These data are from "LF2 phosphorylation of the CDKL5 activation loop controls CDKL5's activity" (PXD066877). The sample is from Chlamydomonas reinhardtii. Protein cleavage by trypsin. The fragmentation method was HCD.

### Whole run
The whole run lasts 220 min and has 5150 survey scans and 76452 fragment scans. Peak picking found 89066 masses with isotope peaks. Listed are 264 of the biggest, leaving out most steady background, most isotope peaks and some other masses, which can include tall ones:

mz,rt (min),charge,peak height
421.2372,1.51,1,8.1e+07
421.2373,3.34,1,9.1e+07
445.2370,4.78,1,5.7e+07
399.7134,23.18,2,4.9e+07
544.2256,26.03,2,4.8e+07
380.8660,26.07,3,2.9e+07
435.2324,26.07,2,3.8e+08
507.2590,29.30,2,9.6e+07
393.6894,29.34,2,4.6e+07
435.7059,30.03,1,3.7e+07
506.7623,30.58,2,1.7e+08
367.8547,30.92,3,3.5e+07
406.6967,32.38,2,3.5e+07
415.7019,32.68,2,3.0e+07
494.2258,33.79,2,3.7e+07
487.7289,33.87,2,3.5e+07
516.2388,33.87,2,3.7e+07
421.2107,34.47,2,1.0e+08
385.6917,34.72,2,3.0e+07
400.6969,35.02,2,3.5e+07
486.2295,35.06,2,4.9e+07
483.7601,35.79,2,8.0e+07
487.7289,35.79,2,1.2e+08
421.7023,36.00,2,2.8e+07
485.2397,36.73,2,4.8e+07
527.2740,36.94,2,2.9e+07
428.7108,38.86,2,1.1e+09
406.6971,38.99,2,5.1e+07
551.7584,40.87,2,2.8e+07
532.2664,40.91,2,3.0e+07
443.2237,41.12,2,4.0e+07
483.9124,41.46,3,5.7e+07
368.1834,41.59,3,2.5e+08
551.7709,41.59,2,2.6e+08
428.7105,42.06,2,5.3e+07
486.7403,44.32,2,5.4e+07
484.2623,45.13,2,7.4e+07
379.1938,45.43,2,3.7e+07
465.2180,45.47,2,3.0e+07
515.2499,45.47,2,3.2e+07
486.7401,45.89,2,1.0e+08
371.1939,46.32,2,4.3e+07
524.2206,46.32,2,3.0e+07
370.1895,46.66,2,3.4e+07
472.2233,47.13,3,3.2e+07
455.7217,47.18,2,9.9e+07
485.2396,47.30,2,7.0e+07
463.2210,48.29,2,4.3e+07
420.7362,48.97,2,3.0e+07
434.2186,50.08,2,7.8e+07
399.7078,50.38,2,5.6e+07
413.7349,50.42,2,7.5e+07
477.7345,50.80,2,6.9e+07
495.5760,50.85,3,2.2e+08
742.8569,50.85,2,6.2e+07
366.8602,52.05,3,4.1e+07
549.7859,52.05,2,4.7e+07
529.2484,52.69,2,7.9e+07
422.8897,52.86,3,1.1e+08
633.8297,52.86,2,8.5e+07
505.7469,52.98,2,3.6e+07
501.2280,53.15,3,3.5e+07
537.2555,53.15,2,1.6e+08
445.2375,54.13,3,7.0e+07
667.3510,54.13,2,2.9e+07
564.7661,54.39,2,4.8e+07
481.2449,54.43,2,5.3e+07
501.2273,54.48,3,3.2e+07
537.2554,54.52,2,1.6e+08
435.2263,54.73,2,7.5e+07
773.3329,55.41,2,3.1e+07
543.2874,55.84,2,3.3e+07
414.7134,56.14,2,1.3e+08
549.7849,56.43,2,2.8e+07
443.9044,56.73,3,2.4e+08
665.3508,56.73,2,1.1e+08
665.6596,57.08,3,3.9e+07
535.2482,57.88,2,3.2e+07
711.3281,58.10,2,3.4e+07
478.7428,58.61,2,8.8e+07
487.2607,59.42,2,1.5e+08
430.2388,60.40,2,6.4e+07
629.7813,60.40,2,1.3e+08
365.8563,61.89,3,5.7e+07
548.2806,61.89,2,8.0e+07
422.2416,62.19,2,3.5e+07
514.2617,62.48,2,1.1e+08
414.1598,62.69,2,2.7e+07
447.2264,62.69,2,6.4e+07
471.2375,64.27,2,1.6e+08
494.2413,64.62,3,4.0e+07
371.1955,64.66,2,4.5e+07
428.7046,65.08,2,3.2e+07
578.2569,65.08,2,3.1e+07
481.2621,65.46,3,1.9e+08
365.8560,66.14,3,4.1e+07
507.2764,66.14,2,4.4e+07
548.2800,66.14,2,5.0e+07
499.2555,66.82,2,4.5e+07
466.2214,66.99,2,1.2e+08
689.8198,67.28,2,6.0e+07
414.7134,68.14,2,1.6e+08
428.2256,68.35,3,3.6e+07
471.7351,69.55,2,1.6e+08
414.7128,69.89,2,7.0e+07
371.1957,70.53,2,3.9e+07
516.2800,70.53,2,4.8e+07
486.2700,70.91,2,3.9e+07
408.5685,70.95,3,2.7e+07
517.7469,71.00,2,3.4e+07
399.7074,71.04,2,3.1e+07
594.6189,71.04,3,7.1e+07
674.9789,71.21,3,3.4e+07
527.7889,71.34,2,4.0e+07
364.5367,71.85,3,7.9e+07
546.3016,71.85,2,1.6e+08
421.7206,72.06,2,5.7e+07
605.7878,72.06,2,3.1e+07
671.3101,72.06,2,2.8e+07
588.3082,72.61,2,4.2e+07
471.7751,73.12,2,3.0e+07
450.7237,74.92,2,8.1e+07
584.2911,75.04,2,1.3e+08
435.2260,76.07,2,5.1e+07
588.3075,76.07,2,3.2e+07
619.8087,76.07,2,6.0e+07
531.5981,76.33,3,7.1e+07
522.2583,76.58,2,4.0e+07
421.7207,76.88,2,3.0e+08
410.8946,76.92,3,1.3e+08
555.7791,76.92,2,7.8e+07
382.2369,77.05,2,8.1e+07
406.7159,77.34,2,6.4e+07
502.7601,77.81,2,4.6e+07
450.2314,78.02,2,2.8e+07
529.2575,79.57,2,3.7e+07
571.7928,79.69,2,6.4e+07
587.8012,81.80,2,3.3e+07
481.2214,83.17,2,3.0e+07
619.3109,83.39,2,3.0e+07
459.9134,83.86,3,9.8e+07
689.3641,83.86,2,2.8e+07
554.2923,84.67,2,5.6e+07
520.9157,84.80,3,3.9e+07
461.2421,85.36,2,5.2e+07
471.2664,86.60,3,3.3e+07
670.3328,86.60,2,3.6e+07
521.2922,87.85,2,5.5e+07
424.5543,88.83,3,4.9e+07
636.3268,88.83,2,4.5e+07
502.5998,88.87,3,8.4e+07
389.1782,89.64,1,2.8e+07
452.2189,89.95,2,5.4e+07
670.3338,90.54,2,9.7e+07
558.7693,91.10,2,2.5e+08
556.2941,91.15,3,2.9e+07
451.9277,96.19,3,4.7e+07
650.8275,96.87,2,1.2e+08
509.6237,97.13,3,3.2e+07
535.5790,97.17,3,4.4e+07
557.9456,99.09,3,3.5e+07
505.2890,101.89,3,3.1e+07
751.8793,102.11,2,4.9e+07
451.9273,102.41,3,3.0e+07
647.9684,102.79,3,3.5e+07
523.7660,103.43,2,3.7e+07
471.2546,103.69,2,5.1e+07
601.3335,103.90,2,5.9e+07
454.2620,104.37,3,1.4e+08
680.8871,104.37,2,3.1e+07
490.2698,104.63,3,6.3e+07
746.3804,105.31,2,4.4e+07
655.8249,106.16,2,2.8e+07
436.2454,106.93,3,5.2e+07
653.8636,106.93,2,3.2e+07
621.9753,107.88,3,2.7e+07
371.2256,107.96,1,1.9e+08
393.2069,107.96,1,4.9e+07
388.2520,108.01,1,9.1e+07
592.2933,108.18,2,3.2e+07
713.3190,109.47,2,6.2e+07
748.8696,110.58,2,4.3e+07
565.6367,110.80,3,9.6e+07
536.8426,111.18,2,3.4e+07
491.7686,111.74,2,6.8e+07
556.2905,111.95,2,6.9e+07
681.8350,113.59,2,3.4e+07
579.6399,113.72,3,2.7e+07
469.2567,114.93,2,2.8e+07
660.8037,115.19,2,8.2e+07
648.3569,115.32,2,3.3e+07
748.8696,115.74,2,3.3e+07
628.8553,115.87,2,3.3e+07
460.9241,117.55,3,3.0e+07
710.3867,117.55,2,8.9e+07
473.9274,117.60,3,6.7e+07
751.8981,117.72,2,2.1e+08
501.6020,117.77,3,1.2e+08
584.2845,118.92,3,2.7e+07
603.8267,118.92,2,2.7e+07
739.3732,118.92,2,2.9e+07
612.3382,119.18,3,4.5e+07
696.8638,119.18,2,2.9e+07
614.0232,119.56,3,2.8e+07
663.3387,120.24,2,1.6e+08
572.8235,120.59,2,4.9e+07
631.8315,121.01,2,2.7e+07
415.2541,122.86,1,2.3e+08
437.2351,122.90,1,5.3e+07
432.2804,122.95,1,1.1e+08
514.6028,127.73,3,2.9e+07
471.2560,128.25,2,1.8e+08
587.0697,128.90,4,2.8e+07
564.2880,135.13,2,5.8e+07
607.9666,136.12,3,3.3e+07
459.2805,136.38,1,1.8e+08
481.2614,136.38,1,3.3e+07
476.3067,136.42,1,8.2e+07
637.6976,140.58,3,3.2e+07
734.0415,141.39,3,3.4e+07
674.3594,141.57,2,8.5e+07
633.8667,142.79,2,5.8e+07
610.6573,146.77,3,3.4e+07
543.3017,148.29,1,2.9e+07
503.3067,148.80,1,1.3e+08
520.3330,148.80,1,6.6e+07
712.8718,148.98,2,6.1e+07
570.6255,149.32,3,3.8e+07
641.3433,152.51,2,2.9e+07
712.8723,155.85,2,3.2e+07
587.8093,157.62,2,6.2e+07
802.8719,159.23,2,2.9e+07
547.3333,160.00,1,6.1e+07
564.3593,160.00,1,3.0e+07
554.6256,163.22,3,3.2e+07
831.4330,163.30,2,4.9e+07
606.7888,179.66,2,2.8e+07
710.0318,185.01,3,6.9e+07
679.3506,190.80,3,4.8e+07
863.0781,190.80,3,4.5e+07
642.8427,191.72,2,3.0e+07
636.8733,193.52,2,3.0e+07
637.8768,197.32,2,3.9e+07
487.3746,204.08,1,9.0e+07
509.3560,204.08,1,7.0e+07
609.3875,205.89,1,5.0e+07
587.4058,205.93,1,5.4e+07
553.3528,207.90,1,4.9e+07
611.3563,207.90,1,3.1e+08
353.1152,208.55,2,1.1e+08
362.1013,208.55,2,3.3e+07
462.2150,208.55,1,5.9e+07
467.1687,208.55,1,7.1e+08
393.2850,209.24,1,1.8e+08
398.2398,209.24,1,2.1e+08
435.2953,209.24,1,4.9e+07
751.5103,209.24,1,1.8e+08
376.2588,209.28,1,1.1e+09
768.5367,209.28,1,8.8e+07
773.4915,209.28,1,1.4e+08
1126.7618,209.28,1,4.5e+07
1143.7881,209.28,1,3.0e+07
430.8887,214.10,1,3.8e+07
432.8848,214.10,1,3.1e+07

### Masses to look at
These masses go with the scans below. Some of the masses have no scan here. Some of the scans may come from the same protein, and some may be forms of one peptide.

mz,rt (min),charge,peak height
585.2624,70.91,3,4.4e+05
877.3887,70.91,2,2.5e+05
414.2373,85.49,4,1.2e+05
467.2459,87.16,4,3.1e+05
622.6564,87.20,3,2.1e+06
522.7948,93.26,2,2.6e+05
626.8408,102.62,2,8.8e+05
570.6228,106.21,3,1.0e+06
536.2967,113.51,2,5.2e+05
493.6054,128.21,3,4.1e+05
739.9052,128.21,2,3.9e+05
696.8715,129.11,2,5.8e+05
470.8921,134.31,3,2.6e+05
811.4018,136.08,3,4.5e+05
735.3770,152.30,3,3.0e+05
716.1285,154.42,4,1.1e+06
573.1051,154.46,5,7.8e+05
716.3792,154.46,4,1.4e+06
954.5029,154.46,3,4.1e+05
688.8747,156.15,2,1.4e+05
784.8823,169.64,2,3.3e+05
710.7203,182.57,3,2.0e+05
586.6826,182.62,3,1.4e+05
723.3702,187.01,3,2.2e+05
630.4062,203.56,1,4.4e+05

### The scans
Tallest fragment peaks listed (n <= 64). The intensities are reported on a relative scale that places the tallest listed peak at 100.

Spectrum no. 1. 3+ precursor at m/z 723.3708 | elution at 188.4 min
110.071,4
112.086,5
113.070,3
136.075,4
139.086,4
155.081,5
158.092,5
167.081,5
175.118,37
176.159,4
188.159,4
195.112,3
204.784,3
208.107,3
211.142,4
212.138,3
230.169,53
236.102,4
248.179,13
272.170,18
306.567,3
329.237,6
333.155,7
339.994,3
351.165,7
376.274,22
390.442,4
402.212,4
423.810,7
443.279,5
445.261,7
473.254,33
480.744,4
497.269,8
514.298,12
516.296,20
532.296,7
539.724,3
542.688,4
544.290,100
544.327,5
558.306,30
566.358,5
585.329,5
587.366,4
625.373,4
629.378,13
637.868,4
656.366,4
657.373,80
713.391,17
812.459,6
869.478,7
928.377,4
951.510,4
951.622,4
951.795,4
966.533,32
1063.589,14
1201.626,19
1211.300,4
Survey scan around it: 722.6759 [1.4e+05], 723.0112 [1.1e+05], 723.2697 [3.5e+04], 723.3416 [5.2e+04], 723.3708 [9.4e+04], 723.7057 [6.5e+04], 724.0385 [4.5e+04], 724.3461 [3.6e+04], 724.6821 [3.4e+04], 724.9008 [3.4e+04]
Explained peaks: 175.118 = y1 +R, 514.298 = y4 +PLE, 585.329 = y5 +A, 656.366 = y6 +A, 713.391 = y7 +G, 812.459 = y8 +V, 869.478 = y9 +G, 966.533 = y10 +P, 1063.589 = y11 +P, 532.296 = y11++, 402.212 = b2 +(tmt)-DG, 473.254 = b3 +A, 544.290 = b4 +A, 657.373 = b5 +L, 158.092 = y1-NH3, 497.269 = y4-NH3, 1201.626 = b11-H3PO4, 445.261 = a3, 516.296 = a4, 629.378 = a5, 155.081 = int. PG, 195.112 = int. PP, 211.142 = int. LP, 112.086 = imm(R-NH3), 230.169 = cleaved tag
Likeliest peptide: (tmt)-DGAALPPSS(ph)PPGVGAAPLER
Estimated probability: 0.85
Lower-ranked matches: (tmt)-DGAALPPS(ph)SPPGVGAAPLER (0.15)
The fragments leave the site open.

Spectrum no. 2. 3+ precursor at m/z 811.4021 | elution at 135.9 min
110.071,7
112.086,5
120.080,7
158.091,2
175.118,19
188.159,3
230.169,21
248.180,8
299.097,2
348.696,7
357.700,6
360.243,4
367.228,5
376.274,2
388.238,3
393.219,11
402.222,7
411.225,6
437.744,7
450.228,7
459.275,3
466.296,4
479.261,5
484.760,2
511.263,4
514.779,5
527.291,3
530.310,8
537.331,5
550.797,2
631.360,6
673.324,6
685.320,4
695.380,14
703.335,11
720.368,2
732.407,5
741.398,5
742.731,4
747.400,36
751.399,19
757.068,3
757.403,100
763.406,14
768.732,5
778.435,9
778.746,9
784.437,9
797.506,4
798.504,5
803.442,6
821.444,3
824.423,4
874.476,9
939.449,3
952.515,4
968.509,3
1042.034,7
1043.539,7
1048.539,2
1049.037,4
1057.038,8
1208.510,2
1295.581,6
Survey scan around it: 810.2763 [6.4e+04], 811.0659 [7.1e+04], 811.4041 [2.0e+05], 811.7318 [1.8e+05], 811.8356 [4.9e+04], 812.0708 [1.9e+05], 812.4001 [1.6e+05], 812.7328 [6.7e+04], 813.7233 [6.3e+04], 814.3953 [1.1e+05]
Explained peaks: 175.118 = y1 +R, 450.228 = y4 +SST, 388.238 = b2 +(tmt)-GT, 459.275 = b3 +A, 530.310 = b4 +A, 631.360 = b5 +T, 732.407 = b6 +T, 803.442 = b7 +A, 874.476 = b8 +A, 158.091 = y1-NH3, 703.335 = y7-H3PO4, 550.797 = y10-H3PO4++, 360.243 = a2, 112.086 = imm(R-NH3), 230.169 = cleaved tag
Likeliest peptide: (tmt)-GTAATTAAM(ox)AAALQRPSS(ph)SSTR
Estimated probability: 0.55
Lower-ranked matches: (tmt)-GTAATTAAM(ox)AAALQRPS(ph)SSSTR (0.30)
The fragments leave the site open.

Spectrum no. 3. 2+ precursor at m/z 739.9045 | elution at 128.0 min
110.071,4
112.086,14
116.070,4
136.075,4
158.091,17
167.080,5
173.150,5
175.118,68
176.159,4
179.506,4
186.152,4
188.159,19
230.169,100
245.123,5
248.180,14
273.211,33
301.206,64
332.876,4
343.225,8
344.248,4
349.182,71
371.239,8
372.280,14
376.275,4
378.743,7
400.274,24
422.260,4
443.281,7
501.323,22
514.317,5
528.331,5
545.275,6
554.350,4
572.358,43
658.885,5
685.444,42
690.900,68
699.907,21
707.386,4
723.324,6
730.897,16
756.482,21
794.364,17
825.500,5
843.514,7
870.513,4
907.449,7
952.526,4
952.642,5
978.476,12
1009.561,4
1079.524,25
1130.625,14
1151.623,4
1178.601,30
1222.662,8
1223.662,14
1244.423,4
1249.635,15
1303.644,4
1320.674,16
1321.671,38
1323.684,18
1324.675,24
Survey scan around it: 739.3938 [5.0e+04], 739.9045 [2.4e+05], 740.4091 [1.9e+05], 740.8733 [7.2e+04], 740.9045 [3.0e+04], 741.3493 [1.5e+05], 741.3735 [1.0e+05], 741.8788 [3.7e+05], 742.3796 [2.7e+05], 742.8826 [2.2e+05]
Explained peaks: 175.118 = y1 +R, 349.182 = y3 +SS, 723.324 = y7, 794.364 = y8 +A, 907.449 = y9 +I, 978.476 = y10 +A, 1079.524 = y11 +T, 1178.601 = y12 +V, 301.206 = b1 +(tmt)-A, 400.274 = b2 +V, 501.323 = b3 +T, 572.358 = b4 +A, 685.444 = b5 +I, 756.482 = b6 +A, 843.514 = b7 +S, 1130.625 = b10 +TAD, 158.091 = y1-NH3, 245.123 = y2-NH3, 554.350 = b4-H2O, 825.500 = b7-H2O, 273.211 = a1, 372.280 = a2, 730.897 = prec-H2O++, 112.086 = imm(R-NH3), 230.169 = cleaved tag
Likeliest peptide: (tmt)-AVTAIASTADSSR
Estimated probability: 0.99

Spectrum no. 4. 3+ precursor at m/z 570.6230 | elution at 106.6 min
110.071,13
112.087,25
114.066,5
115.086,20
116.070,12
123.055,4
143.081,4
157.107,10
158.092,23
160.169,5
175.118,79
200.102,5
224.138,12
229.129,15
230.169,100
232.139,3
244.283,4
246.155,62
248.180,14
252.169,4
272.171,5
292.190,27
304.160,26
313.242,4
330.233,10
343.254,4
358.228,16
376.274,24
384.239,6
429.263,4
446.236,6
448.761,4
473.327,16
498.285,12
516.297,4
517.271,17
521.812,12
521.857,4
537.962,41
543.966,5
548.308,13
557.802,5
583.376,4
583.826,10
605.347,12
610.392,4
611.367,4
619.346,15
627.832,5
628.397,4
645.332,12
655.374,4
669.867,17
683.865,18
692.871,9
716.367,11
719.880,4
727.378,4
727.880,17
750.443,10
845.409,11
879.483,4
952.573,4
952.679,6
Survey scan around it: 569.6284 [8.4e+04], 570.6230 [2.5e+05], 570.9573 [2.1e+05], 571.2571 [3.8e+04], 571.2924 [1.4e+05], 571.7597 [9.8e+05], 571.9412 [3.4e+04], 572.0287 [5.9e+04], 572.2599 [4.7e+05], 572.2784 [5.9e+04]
Explained peaks: 175.118 = y1 +R, 246.155 = y2 +A, 446.236 = y4 +AE, 517.271 = y5 +A, 645.332 = y6 +Q, 716.367 = y7 +A, 845.409 = y8 +E, 557.802 = y10++ +LR, 358.228 = b1 +(tmt)-Q, 429.263 = b2 +A, 157.107 = y1-H2O, 158.092 = y1-NH3, 229.129 = y2-NH3, 627.832 = y12-H3PO4++, 498.285 = b3-H3PO4, 611.367 = b4-H3PO4, 384.239 = b5-H3PO4++, 448.761 = b6-H3PO4++, 548.308 = b8-H3PO4++, 583.826 = b9-H3PO4++, 619.346 = b10-H3PO4++, 683.865 = b11-H3PO4++, 330.233 = a1, 537.962 = prec-H3PO4+++, 115.086 = int. AA-CO, 143.081 = int. AA, 200.102 = int. AQ, 112.087 = imm(R-NH3), 230.169 = cleaved tag
Likeliest peptide: (tmt)-QAS(ph)LREAQAAEAR
Estimated probability: 0.99

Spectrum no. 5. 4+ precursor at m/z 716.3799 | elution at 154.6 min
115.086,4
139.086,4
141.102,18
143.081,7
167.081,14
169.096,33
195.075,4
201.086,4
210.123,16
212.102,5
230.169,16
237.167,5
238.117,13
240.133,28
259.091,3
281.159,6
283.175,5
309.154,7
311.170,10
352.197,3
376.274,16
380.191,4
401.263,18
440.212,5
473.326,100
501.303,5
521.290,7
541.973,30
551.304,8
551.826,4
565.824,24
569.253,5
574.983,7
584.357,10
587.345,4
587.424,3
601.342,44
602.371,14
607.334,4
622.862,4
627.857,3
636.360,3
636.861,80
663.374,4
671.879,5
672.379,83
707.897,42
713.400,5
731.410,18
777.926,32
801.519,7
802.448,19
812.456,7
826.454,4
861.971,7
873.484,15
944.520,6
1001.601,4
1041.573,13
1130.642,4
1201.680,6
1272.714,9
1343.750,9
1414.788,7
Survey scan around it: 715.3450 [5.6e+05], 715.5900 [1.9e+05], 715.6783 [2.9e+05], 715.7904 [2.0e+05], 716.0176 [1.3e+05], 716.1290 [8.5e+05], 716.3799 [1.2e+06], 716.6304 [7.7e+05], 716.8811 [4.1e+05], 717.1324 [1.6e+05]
Explained peaks: 376.274 = y1 +K(tmt), 473.326 = y2 +P, 237.167 = y2++, 602.371 = y3 +E, 731.410 = y4 +E, 802.448 = y5 +A, 873.484 = y6 +A, 944.520 = y7 +A, 1041.573 = y8 +P, 521.290 = y8++, 587.424 = b1 +(tmt)-K(tmt), 801.519 = b3 +VD, 401.263 = b3++, 1001.601 = b5 +AE, 501.303 = b5++, 1130.642 = b6 +E, 565.824 = b6++, 1201.680 = b7 +A, 601.342 = b7++, 1272.714 = b8 +A, 636.861 = b8++, 1343.750 = b9 +A, 672.379 = b9++, 1414.788 = b10 +A, 707.897 = b10++, 584.357 = y3-H2O, 713.400 = y4-H2O, 627.857 = b8-H2O++, 663.374 = b9-H2O++, 777.926 = b12-H3PO4++, 826.454 = b13-H3PO4++, 861.971 = b14-H3PO4++, 115.086 = int. AA-CO, 141.102 = int. PA-CO, 143.081 = int. AA, 169.096 = int. PA, 201.086 = int. AE, 240.133 = int. APA, 259.091 = int. EE, 311.170 = int. APAA, 440.212 = int. PAAAE, 569.253 = int. PAAAEE, 230.169 = cleaved tag
Likeliest peptide: (tmt)-K(tmt)VDAEEAAAAAS(ph)PAPAAAEEPK(tmt) at M+1
Estimated probability: 0.99

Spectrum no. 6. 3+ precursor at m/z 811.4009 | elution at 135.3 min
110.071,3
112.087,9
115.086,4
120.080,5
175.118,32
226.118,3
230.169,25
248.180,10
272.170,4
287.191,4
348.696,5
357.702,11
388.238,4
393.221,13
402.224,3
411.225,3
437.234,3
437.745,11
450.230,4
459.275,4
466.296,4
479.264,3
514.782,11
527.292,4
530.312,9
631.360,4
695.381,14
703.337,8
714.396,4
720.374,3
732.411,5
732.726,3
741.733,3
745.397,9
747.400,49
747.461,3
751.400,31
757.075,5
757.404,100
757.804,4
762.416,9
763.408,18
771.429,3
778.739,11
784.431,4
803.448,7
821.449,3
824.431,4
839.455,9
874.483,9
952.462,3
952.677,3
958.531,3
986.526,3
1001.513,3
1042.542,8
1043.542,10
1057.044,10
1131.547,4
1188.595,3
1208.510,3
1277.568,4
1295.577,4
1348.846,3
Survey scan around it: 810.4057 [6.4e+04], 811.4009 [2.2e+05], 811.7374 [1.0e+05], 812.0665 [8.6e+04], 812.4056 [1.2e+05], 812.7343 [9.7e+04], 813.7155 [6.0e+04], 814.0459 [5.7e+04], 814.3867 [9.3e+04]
Explained peaks: 175.118 = y1 +R, 450.230 = y4 +SST, 287.191 = b1 +(tmt)-G, 388.238 = b2 +T, 459.275 = b3 +A, 530.312 = b4 +A, 631.360 = b5 +T, 732.411 = b6 +T, 803.448 = b7 +A, 874.483 = b8 +A, 703.337 = y7-H3PO4, 714.396 = b6-H2O, 778.739 = prec-H3PO4+++, 112.087 = imm(R-NH3), 230.169 = cleaved tag
Likeliest peptide: (tmt)-GTAATTAAM(ox)AAALQRPSS(ph)SSTR
Estimated probability: 0.50
Lower-ranked matches: (tmt)-GTAATTAAM(ox)AAALQRPS(ph)SSSTR (0.40)
The fragments leave the site open.

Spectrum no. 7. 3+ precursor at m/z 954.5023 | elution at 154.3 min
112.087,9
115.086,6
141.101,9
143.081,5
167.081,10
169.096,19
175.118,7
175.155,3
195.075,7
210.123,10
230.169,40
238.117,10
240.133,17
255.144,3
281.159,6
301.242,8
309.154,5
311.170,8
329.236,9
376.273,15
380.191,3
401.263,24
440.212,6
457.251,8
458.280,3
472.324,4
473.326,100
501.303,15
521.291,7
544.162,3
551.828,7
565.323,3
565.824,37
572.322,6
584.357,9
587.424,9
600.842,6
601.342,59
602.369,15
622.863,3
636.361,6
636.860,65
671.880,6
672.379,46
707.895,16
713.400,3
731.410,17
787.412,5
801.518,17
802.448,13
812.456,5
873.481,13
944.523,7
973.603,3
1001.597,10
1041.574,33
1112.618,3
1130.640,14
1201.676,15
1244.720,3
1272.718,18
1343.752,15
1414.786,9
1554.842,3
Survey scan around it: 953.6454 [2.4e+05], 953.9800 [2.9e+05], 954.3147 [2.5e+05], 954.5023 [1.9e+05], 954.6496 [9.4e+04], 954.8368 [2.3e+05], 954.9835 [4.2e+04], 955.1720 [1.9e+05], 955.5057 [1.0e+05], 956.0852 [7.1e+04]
Explained peaks: 376.273 = y1 +K(tmt), 473.326 = y2 +P, 602.369 = y3 +E, 731.410 = y4 +E, 802.448 = y5 +A, 873.481 = y6 +A, 944.523 = y7 +A, 1041.574 = y8 +P, 521.291 = y8++, 1112.618 = y9 +A, 587.424 = b1 +(tmt)-K(tmt), 801.518 = b3 +VD, 401.263 = b3++, 1001.597 = b5 +AE, 501.303 = b5++, 1130.640 = b6 +E, 565.824 = b6++, 1201.676 = b7 +A, 601.342 = b7++, 1272.718 = b8 +A, 636.860 = b8++, 1343.752 = b9 +A, 672.379 = b9++, 1414.786 = b10 +A, 707.895 = b10++, 584.357 = y3-H2O, 713.400 = y4-H2O, 1554.842 = b12-H3PO4, 973.603 = a5, 1244.720 = a8, 115.086 = int. AA-CO, 141.101 = int. PA-CO, 143.081 = int. AA, 169.096 = int. PA, 240.133 = int. APA, 311.170 = int. APAA, 440.212 = int. PAAAE, 230.169 = cleaved tag
Likeliest peptide: (tmt)-K(tmt)VDAEEAAAAAS(ph)PAPAAAEEPK(tmt)
Estimated probability: 0.99

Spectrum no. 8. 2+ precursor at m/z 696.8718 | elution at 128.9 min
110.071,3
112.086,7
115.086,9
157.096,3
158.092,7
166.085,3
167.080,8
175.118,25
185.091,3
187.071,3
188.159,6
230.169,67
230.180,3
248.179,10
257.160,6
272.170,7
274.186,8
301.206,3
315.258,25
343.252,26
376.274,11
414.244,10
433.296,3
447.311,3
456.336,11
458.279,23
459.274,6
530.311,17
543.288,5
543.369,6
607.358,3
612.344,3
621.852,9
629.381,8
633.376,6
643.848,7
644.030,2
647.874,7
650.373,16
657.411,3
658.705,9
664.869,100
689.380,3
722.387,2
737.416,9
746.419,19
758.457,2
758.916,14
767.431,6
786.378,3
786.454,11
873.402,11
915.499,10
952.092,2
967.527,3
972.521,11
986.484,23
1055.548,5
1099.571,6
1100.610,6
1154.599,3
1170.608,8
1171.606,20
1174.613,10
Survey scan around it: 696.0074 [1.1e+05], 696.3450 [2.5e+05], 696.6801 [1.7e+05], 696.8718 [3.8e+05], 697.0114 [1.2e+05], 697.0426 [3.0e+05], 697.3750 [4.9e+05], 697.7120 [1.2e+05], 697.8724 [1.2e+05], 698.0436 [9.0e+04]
Explained peaks: 175.118 = y1 +R, 274.186 = y2 +V, 343.252 = b1 +(tmt)-I, 456.336 = b2 +L, 543.369 = b3 +S, 657.411 = b5 +GG, 786.454 = b6 +E, 915.499 = b7 +E, 972.521 = b8 +G, 158.092 = y1-NH3, 257.160 = y2-NH3, 414.244 = y4-CH4SO, 543.288 = y5-CH4SO, 873.402 = y9-CH4SO, 986.484 = y10-CH4SO, 1055.548 = b9-CH4SO, 315.258 = a1, 758.457 = a6, 664.869 = prec-CH4SO++, 112.086 = imm(R-NH3), 230.169 = cleaved tag
Likeliest peptide: (tmt)-ILSGGEEGM(ox)VR
Estimated probability: 0.99

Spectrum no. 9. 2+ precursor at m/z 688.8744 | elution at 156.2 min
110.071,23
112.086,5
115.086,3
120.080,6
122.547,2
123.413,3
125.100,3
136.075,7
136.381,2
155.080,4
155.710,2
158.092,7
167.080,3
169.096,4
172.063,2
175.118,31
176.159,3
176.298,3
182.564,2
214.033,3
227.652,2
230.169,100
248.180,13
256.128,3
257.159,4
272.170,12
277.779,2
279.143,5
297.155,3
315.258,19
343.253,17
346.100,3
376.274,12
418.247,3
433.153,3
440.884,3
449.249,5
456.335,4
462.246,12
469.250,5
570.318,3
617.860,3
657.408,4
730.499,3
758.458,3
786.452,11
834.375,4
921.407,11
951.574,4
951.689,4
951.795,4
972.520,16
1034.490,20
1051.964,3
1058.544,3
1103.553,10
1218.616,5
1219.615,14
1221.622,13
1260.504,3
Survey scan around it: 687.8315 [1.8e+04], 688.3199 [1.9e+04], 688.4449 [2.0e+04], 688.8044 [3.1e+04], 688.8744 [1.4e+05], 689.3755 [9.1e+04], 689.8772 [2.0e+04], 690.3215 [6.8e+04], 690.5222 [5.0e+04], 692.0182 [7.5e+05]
Against scan 8, this peptide measures about 15.99 Da lighter. Shared peaks include scan 8's b1, b2, b5, b6, b8 and y1.
Explained peaks: 175.118 = y1 +R, 462.246 = y4 +GMV, 834.375 = y8, 921.407 = y9 +S, 1034.490 = y10 +L, 343.253 = b1 +(tmt)-I, 456.335 = b2 +L, 657.408 = b5 +SGG, 786.452 = b6 +E, 972.520 = b8 +EG, 1103.553 = b9 +M, 158.092 = y1-NH3, 257.159 = y2-NH3, 315.258 = a1, 758.458 = a6, 112.086 = imm(R-NH3), 230.169 = cleaved tag
Likeliest peptide: (tmt)-ILSGGEEGMVR
Estimated probability: 0.99

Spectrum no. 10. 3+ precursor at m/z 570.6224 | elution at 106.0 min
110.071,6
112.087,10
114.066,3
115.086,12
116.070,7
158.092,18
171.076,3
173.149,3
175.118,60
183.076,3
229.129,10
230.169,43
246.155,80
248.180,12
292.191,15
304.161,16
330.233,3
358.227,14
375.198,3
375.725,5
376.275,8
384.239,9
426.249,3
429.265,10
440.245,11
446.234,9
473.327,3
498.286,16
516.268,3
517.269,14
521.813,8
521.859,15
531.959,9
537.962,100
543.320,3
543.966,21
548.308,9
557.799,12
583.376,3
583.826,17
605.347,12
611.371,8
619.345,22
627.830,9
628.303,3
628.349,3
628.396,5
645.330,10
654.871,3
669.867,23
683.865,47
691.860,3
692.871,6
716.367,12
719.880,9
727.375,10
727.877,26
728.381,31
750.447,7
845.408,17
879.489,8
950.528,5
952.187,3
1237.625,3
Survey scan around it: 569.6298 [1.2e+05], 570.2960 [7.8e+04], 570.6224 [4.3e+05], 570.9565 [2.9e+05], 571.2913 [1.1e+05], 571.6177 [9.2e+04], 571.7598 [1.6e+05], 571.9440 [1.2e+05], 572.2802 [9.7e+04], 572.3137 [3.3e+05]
The same precursor as scan 4. Recurring here: that scan's y1, y2, y4, y5, y6, y7, y8 and y10++.
Explained peaks: 175.118 = y1 +R, 246.155 = y2 +A, 375.198 = y3 +E, 446.234 = y4 +A, 517.269 = y5 +A, 645.330 = y6 +Q, 716.367 = y7 +A, 845.408 = y8 +E, 557.799 = y10++ +LR, 358.227 = b1 +(tmt)-Q, 429.265 = b2 +A, 158.092 = y1-NH3, 229.129 = y2-NH3, 628.303 = y6-NH3, 627.830 = y12-H3PO4++, 498.286 = b3-H3PO4, 611.371 = b4-H3PO4, 384.239 = b5-H3PO4++, 548.308 = b8-H3PO4++, 583.826 = b9-H3PO4++, 619.345 = b10-H3PO4++, 683.865 = b11-H3PO4++, 330.233 = a1, 537.962 = prec-H3PO4+++, 112.087 = imm(R-NH3), 230.169 = cleaved tag
Likeliest peptide: (tmt)-QAS(ph)LREAQAAEAR
Estimated probability: 0.99

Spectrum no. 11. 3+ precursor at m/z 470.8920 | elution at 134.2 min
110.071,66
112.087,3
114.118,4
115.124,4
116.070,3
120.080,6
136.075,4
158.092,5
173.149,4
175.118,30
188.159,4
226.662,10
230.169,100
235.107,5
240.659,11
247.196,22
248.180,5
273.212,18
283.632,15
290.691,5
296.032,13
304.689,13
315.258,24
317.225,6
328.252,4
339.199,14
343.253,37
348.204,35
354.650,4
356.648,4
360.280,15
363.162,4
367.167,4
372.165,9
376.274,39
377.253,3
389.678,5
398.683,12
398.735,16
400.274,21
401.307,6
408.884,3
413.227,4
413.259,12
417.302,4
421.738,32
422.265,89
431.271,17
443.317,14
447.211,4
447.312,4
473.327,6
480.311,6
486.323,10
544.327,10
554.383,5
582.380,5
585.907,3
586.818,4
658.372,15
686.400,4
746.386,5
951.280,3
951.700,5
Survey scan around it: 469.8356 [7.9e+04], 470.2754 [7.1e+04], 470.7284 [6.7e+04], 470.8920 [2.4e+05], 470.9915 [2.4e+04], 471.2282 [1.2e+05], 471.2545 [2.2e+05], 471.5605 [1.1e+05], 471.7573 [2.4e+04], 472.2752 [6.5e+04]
Explained peaks: nothing assigned
Likeliest peptide: none found

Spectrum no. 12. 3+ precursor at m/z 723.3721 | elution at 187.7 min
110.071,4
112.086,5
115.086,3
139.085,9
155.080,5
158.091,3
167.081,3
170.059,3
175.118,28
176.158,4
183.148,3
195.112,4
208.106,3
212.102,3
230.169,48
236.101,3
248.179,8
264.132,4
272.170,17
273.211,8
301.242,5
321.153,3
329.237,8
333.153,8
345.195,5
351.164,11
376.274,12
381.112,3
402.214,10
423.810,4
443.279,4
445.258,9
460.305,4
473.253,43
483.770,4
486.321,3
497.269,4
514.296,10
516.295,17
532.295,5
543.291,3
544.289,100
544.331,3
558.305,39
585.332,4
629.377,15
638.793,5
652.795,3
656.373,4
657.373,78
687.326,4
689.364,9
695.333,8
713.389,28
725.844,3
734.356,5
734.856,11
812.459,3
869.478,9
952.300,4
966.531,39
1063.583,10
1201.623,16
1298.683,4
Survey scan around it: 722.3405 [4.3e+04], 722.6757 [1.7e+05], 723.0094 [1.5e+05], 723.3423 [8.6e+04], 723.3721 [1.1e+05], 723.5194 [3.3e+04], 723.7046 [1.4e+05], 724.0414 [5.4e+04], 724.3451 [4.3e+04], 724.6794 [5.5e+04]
Same precursor as scan 1. Shared peaks include that scan's y5, y6, y7, y8, y9, y10, y11 and y11++.
Explained peaks: 175.118 = y1 +R, 514.296 = y4 +PLE, 585.332 = y5 +A, 656.373 = y6 +A, 713.389 = y7 +G, 812.459 = y8 +V, 869.478 = y9 +G, 966.531 = y10 +P, 483.770 = y10++, 1063.583 = y11 +P, 532.295 = y11++, 345.195 = b1 +(tmt)-D, 402.214 = b2 +G, 473.253 = b3 +A, 544.289 = b4 +A, 657.373 = b5 +L, 158.091 = y1-NH3, 497.269 = y4-NH3, 445.258 = a3, 516.295 = a4, 629.377 = a5, 155.080 = int. PG, 195.112 = int. PP, 112.086 = imm(R-NH3), 230.169 = cleaved tag
Likeliest peptide: (tmt)-DGAALPPSS(ph)PPGVGAAPLER
Estimated probability: 0.80
Lower-ranked matches: (tmt)-DGAALPPS(ph)SPPGVGAAPLER (0.15)
The fragments leave the site open.

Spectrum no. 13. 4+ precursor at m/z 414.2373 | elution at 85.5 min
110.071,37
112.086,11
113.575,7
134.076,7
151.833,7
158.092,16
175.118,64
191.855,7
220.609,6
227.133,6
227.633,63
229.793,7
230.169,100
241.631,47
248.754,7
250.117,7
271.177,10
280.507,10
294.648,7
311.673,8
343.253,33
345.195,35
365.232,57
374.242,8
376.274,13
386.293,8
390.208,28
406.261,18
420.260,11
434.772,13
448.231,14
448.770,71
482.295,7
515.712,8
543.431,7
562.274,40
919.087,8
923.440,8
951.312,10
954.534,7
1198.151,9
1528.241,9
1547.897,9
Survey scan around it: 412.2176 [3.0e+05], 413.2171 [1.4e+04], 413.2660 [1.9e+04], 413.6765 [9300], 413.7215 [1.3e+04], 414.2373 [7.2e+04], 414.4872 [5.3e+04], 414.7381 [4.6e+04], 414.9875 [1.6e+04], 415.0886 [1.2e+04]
Explained peaks: 175.118 = y1 +R, 448.231 = y3 +C(cam)I, 562.274 = y4 +N, 345.195 = b1 +(tmt)-D, 241.631 = b2++ +H, 420.260 = b3++ +K(tmt), 280.507 = b3+++, 448.770 = b4++ +G, 158.092 = y1-NH3, 271.177 = y2-NH3, 110.071 = imm(H), 112.086 = imm(R-NH3), 230.169 = cleaved tag
Likeliest peptide: (tmt)-DHK(tmt)GPVNC(cam)IR
Estimated probability: 0.99

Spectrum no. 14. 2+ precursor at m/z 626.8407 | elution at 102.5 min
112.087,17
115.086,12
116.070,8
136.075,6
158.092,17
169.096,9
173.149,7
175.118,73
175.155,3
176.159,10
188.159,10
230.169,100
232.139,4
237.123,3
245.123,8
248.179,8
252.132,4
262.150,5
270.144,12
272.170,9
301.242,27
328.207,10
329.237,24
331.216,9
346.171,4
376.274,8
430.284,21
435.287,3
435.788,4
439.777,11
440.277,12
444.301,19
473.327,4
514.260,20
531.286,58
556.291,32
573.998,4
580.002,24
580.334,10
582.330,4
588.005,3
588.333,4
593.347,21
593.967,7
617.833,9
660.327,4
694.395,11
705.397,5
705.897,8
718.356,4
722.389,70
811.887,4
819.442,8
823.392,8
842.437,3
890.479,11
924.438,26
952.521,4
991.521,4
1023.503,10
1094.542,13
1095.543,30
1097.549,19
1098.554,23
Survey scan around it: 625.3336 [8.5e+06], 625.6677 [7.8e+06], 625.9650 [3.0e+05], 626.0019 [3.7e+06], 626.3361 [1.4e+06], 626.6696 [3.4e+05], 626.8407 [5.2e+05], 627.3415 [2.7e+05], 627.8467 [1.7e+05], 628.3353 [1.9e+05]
Explained peaks: 175.118 = y1 +R, 262.150 = y2 +S, 531.286 = y5 +PAT, 660.327 = y6 +E, 823.392 = y7 +Y, 924.438 = y8 +T, 329.237 = b1 +(tmt)-V, 430.284 = b2 +T, 593.347 = b3 +Y, 722.389 = b4 +E, 819.442 = b5 +P, 890.479 = b6 +A, 991.521 = b7 +T, 158.092 = y1-NH3, 245.123 = y2-NH3, 346.171 = y3-NH3, 514.260 = y5-NH3, 301.242 = a1, 694.395 = a4, 617.833 = prec-H2O++, 169.096 = int. PA, 252.132 = int. PAT-H2O, 270.144 = int. PAT, 112.087 = imm(R-NH3), 136.075 = imm(Y), 230.169 = cleaved tag
Likeliest peptide: (tmt)-VTYEPATSR
Estimated probability: 0.99

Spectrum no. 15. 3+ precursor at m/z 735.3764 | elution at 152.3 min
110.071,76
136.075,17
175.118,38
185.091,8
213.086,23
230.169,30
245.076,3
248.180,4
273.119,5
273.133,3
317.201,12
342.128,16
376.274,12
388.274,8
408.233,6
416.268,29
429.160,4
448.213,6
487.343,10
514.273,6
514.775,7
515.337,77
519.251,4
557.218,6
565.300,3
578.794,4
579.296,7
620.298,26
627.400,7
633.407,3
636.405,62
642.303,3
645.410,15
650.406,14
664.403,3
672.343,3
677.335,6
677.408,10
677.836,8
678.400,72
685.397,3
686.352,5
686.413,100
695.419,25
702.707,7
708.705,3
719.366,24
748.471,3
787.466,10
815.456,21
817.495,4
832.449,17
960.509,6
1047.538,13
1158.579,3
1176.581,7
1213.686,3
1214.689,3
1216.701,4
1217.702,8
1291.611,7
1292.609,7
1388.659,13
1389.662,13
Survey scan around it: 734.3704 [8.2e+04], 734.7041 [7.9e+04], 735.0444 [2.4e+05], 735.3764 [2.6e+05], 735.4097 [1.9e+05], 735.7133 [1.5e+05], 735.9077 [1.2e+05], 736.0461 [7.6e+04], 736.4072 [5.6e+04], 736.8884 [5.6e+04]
Explained peaks: 175.118 = y1 +R, 448.213 = y4 +GTD, 519.251 = y5 +A, 620.298 = y6 +T, 719.366 = y7 +V, 832.449 = y8 +L, 960.509 = y9 +Q, 1047.538 = y10 +S, 1176.581 = y11 +E, 1291.611 = y12 +D, 1388.659 = y13 +P, 317.201 = b1 +(tmt)-S, 416.268 = b2 +V, 515.337 = b3 +V, 678.400 = b4 +Y, 815.456 = b5 +H, 408.233 = b5++, 514.273 = b7++ +PD, 578.794 = b8++ +E, 273.119 = y2-NH3, 1158.579 = y11-H2O, 677.335 = b10-H2O++, 388.274 = a2, 487.343 = a3, 650.406 = a4, 787.466 = a5, 185.091 = int. PD-CO, 213.086 = int. PD, 245.076 = int. DE, 342.128 = int. PDE, 429.160 = int. PDES, 557.218 = int. PDESQ, 110.071 = imm(H), 136.075 = imm(Y), 230.169 = cleaved tag, 514.775 = b7++ iso1, 579.296 = b8++ iso1, 677.836 = b10-H2O++ iso1, 1292.609 = y12 iso1, 1389.662 = y13 iso1
Likeliest peptide: (tmt)-SVVYHPDESQLVTAGTDR at M+1
Estimated probability: 0.99

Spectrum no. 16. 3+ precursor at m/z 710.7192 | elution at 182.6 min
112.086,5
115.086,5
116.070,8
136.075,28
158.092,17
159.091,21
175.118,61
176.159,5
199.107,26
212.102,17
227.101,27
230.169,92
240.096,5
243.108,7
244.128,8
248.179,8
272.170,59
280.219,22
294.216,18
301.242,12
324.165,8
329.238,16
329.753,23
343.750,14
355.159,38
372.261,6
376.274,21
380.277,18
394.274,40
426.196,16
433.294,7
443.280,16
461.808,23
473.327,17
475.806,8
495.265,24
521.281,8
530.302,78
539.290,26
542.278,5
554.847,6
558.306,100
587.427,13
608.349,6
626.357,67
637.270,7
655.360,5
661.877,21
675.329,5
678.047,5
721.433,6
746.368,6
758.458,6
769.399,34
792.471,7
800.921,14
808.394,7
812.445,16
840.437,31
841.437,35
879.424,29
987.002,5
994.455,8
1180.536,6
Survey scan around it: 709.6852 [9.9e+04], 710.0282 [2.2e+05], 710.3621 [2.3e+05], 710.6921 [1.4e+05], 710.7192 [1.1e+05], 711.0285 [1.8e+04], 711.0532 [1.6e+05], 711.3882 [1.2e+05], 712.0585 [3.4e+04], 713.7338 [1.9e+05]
Explained peaks: 175.118 = y1 +R, 530.302 = y5, 808.394 = y7 +YD, 879.424 = y8 +A, 994.455 = y9 +D, 1180.536 = y10 +W, 587.427 = b1 +(tmt)-K(tmt), 294.216 = b1++, 343.750 = b2++ +V, 394.274 = b3++ +T, 475.806 = b4++ +Y, 626.357 = b6++ +WD, 661.877 = b7++ +A, 800.921 = b9++ +YD, 158.092 = y1-NH3, 243.108 = int. GNA, 112.086 = imm(R-NH3), 136.075 = imm(Y), 159.091 = imm(W), 230.169 = cleaved tag
Likeliest peptide: (tmt)-K(tmt)VTYWDAYDGNAIR
Estimated probability: 0.99

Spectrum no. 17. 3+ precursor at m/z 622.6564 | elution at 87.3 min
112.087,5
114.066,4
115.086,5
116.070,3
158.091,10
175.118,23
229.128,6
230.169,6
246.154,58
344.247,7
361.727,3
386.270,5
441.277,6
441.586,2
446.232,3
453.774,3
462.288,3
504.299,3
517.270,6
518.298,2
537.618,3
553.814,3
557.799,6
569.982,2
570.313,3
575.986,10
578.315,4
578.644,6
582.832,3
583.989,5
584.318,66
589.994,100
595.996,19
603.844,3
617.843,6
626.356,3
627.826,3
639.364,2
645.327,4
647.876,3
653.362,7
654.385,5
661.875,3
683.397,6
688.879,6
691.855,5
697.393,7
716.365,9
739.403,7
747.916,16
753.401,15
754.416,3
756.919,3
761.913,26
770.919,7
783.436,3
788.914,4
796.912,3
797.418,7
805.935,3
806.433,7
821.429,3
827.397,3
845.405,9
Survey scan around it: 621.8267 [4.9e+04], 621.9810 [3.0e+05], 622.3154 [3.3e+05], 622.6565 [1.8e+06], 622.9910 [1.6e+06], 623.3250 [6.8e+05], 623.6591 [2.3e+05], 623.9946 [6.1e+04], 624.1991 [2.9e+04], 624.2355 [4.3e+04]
Compared with scan 4, the neutral mass is about 156.10 Da heavier. Recurring here: that scan's y1, y2, y4, y5, y6, y7, y8 and y10++.
Explained peaks: 175.118 = y1 +R, 246.154 = y2 +A, 446.232 = y4 +AE, 517.270 = y5 +A, 645.327 = y6 +Q, 716.365 = y7 +A, 845.405 = y8 +E, 557.799 = y10++ +LR, 386.270 = b1 +(tmt)-R, 158.091 = y1-NH3, 229.128 = y2-NH3, 827.397 = y8-H2O, 627.826 = y12-H3PO4++, 691.855 = y13-H3PO4++, 654.385 = b4-H3PO4, 462.288 = b6-H3PO4++, 626.356 = b9-H3PO4++, 661.875 = b10-H3PO4++, 697.393 = b11-H3PO4++, 761.913 = b12-H3PO4++, 589.994 = prec-H3PO4+++, 112.087 = imm(R-NH3), 230.169 = cleaved tag
Likeliest peptide: (tmt)-RQAS(ph)LREAQAAEAR
Estimated probability: 0.99

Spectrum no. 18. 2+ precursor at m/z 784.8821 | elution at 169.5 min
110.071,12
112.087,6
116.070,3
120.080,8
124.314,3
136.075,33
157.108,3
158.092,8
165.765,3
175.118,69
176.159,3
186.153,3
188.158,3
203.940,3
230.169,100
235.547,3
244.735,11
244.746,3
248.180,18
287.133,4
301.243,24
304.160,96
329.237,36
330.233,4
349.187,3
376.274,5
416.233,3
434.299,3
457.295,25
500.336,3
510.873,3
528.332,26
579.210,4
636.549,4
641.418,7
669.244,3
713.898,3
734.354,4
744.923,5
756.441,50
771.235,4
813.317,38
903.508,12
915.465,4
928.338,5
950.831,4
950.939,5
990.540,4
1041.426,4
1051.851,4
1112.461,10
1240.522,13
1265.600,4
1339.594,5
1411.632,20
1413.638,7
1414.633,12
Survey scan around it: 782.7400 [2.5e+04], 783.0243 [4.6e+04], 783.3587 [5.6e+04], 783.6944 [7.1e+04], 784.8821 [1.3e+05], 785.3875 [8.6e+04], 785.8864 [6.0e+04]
Explained peaks: 175.118 = y1 +R, 304.160 = y2 +E, 579.210 = y4 +C(cam)D, 813.317 = y6 +FS, 928.338 = y7 +D, 1041.426 = y8 +L, 1112.461 = y9 +A, 1240.522 = y10 +Q, 329.237 = b1 +(tmt)-V, 457.295 = b2 +Q, 528.332 = b3 +A, 641.418 = b4 +L, 756.441 = b5 +D, 903.508 = b6 +F, 990.540 = b7 +S, 1265.600 = b9 +C(cam)D, 157.108 = y1-H2O, 158.092 = y1-NH3, 287.133 = y2-NH3, 301.243 = a1, 500.336 = a3, 112.087 = imm(R-NH3), 120.080 = imm(F), 230.169 = cleaved tag
Likeliest peptide: (tmt)-VQALDFSC(cam)DER
Estimated probability: 0.99

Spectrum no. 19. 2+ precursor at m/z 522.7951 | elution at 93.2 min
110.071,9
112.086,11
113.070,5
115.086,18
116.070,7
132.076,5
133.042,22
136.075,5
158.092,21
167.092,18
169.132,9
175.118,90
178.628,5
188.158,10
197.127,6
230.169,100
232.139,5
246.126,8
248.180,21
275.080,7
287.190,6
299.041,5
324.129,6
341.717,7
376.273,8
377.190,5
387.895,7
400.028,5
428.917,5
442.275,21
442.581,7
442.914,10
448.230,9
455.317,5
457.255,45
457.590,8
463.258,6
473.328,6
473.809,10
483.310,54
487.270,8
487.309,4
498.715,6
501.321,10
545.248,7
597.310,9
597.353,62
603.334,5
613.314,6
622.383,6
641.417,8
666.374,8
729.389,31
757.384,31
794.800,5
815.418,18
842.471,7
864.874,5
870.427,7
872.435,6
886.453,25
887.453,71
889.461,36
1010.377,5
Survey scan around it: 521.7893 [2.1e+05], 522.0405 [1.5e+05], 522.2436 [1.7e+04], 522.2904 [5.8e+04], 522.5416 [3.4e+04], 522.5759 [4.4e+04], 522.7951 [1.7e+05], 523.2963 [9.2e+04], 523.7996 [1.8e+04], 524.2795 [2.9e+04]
Explained peaks: 175.118 = y1 +R, 448.230 = y3 +C(cam)I, 287.190 = b1 +(tmt)-G, 483.310 = b3 +PV, 597.353 = b4 +N, 757.384 = b5 +C(cam), 158.092 = y1-NH3, 545.248 = y4-NH3, 455.317 = a3, 729.389 = a5, 112.086 = imm(R-NH3), 133.042 = imm(C(cam)), 230.169 = cleaved tag
Likeliest peptide: (tmt)-GPVNC(cam)IR
Estimated probability: 0.90

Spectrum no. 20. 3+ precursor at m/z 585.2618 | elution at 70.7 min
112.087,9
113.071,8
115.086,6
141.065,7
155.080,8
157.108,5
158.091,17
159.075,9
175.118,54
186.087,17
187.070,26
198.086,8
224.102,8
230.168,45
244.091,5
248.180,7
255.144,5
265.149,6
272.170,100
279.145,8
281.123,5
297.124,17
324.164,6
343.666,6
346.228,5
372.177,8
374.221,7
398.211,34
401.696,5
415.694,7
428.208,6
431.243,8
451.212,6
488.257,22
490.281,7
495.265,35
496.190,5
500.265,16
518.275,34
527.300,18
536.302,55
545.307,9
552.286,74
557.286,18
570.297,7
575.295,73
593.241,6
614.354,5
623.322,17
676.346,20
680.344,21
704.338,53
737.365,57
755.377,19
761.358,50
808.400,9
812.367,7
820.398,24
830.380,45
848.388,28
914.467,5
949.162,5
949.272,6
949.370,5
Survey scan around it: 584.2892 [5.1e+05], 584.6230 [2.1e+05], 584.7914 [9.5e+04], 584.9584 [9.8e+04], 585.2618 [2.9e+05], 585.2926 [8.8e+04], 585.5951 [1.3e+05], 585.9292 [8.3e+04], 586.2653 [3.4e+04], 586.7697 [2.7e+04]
Explained peaks: 175.118 = y1 +R, 272.170 = y2 +P, 496.190 = y4 +GS(ph), 593.241 = y5 +P, 297.124 = y5++, 374.221 = b2 +(tmt)-GS, 431.243 = b3 +G, 518.275 = b4 +S, 575.295 = b5 +G, 704.338 = b6 +E, 761.358 = b7 +G, 848.388 = b8 +S, 157.108 = y1-H2O, 158.091 = y1-NH3, 255.144 = y2-NH3, 398.211 = y4-H3PO4, 495.265 = y5-H3PO4, 552.286 = y6-H3PO4, 623.322 = y7-H3PO4, 680.344 = y8-H3PO4, 737.365 = y9-H3PO4, 808.400 = y10-H3PO4, 500.265 = b4-H2O, 557.286 = b5-H2O, 830.380 = b8-H2O, 346.228 = a2, 490.281 = a4, 676.346 = a6, 820.398 = a8, 141.065 = int. SA-H2O, 155.080 = int. GP, 159.075 = int. SA, 186.087 = int. AGG, 187.070 = int. GE, 244.091 = int. GEG, 112.087 = imm(R-NH3), 230.168 = cleaved tag
Likeliest peptide: (tmt)-GSGSGEGSAGGAGPGS(ph)PR
Estimated probability: 0.99

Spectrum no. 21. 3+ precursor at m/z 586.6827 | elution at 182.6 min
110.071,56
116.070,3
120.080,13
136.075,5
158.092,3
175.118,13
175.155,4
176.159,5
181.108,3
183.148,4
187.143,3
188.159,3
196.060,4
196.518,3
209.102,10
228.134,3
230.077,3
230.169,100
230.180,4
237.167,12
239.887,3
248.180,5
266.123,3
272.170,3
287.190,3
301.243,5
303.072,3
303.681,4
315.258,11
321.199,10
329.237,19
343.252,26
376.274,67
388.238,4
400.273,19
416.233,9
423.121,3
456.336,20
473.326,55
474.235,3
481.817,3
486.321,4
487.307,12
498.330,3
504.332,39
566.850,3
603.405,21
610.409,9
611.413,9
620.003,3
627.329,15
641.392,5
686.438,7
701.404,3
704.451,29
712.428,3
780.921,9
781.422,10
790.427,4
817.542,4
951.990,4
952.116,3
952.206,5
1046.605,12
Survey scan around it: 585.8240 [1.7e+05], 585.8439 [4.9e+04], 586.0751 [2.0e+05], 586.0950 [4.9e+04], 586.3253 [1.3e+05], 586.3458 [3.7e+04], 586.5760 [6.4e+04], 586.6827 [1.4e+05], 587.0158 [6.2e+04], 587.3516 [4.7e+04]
Explained peaks: 376.274 = y1 +K(tmt), 504.332 = y2 +Q, 641.392 = y3 +H, 321.199 = y3++, 712.428 = y4 +A, 343.252 = b1 +(tmt)-I, 456.336 = b2 +I, 603.405 = b3 +F, 704.451 = b4 +T, 817.542 = b5 +I, 1046.605 = b7 +ND, 486.321 = y2-H2O, 487.307 = y2-NH3, 686.438 = b4-H2O, 315.258 = a1, 181.108 = int. AH-CO, 209.102 = int. AH, 228.134 = int. IN, 230.077 = int. ND, 266.123 = int. HQ, 110.071 = imm(H), 120.080 = imm(F), 230.169 = cleaved tag
Likeliest peptide: (tmt)-IIFTINDAHQK(tmt)
Estimated probability: 0.99

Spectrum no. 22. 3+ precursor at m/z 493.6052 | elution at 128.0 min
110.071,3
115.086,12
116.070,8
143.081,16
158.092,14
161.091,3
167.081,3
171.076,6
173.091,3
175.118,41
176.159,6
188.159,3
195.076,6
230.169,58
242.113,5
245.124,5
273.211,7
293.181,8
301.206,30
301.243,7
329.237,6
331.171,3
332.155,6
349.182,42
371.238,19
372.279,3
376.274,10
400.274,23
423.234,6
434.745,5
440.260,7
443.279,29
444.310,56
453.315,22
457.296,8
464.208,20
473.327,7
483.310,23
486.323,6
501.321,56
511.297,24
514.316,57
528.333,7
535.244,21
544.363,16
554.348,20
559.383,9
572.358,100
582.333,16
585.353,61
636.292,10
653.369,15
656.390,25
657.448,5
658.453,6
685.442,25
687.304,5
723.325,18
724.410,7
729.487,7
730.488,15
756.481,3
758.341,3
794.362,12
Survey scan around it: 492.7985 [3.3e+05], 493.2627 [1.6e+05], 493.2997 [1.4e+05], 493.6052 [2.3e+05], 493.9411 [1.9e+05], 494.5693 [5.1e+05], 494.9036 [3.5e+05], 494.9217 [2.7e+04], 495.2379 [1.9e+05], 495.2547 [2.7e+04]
The same neutral mass as scan 3, in a different charge state and at about the same time. The peaks in common include scan 3's b3, b4, b5, b6, y1, y3, y7 and y8.
Explained peaks: 175.118 = y1 +R, 349.182 = y3 +SS, 464.208 = y4 +D, 535.244 = y5 +A, 636.292 = y6 +T, 723.325 = y7 +S, 794.362 = y8 +A, 301.206 = b1 +(tmt)-A, 400.274 = b2 +V, 501.321 = b3 +T, 572.358 = b4 +A, 685.442 = b5 +I, 756.481 = b6 +A, 158.092 = y1-NH3, 245.124 = y2-NH3, 331.171 = y3-H2O, 332.155 = y3-NH3, 483.310 = b3-H2O, 554.348 = b4-H2O, 273.211 = a1, 372.279 = a2, 473.327 = a3, 544.363 = a4, 657.448 = a5, 173.091 = int. TA, 230.169 = cleaved tag
Likeliest peptide: (tmt)-AVTAIASTADSSR
Estimated probability: 0.99

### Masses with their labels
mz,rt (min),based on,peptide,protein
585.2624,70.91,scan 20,(tmt)-GSGSGEGSAGGAGPGS(ph)PR,EF-hand domain-containing protein (A0A2K3CXQ9)
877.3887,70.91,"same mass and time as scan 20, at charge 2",(tmt)-GSGSGEGSAGGAGPGS(ph)PR,EF-hand domain-containing protein (A0A2K3CXQ9)
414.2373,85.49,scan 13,(tmt)-DHK(tmt)GPVNC(cam)IR,CFAP52
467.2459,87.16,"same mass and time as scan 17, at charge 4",(tmt)-RQAS(ph)LREAQAAEAR,EF-hand domain-containing protein (A0A2K3CXQ9)
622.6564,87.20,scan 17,(tmt)-RQAS(ph)LREAQAAEAR,EF-hand domain-containing protein (A0A2K3CXQ9)
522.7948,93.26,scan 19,(tmt)-GPVNC(cam)IR,CFAP52
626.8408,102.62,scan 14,(tmt)-VTYEPATSR,a variant or close relative of CFAP52
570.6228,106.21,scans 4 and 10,(tmt)-QAS(ph)LREAQAAEAR,EF-hand domain-containing protein (A0A2K3CXQ9)
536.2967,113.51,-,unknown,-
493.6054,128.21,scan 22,(tmt)-AVTAIASTADSSR,CFAP52
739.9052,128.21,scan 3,(tmt)-AVTAIASTADSSR,CFAP52
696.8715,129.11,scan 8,(tmt)-ILSGGEEGM(ox)VR,CFAP52
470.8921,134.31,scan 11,unknown,-
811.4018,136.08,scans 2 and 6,(tmt)-GTAATTAAM(ox)AAALQRPSS(ph)SSTR (site uncertain),EF-hand domain-containing protein (A0A2K3CXQ9)
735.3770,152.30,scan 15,(tmt)-SVVYHPDESQLVTAGTDR at M+1,CFAP52
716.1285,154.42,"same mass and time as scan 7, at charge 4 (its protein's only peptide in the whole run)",(tmt)-K(tmt)VDAEEAAAAAS(ph)PAPAAAEEPK(tmt),Thioredoxin domain-containing protein (A0A2K3E1G0) (rests on one peptide)
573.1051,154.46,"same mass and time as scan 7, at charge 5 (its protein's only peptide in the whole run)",(tmt)-K(tmt)VDAEEAAAAAS(ph)PAPAAAEEPK(tmt),Thioredoxin domain-containing protein (A0A2K3E1G0) (rests on one peptide)
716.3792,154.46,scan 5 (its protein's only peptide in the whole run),(tmt)-K(tmt)VDAEEAAAAAS(ph)PAPAAAEEPK(tmt) at M+1,Thioredoxin domain-containing protein (A0A2K3E1G0) (rests on one peptide)
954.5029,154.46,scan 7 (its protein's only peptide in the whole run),(tmt)-K(tmt)VDAEEAAAAAS(ph)PAPAAAEEPK(tmt),Thioredoxin domain-containing protein (A0A2K3E1G0) (rests on one peptide)
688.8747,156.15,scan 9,(tmt)-ILSGGEEGMVR,CFAP52
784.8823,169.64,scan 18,(tmt)-VQALDFSC(cam)DER,CFAP52
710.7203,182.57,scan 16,(tmt)-K(tmt)VTYWDAYDGNAIR,CFAP52
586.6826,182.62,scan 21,(tmt)-IIFTINDAHQK(tmt),CFAP52
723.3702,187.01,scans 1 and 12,(tmt)-DGAALPPSS(ph)PPGVGAAPLER (site uncertain),EF-hand domain-containing protein (A0A2K3CXQ9)
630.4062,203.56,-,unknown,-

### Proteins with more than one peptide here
- Scans 1, 2, 4, 6, 10, 12, 17 and 20: 5 peptides of EF-hand domain-containing protein (CHLRE_14g618000v5, A0A2K3CXQ9). These scans cover residues 328-401 of its 443 residues.
- Scans 3, 8, 9, 13, 14, 15, 16, 18, 19, 21 and 22: 9 peptides of Cilia- and flagella-associated protein 52 (CFAP52, A8ILK1) or of its close relatives.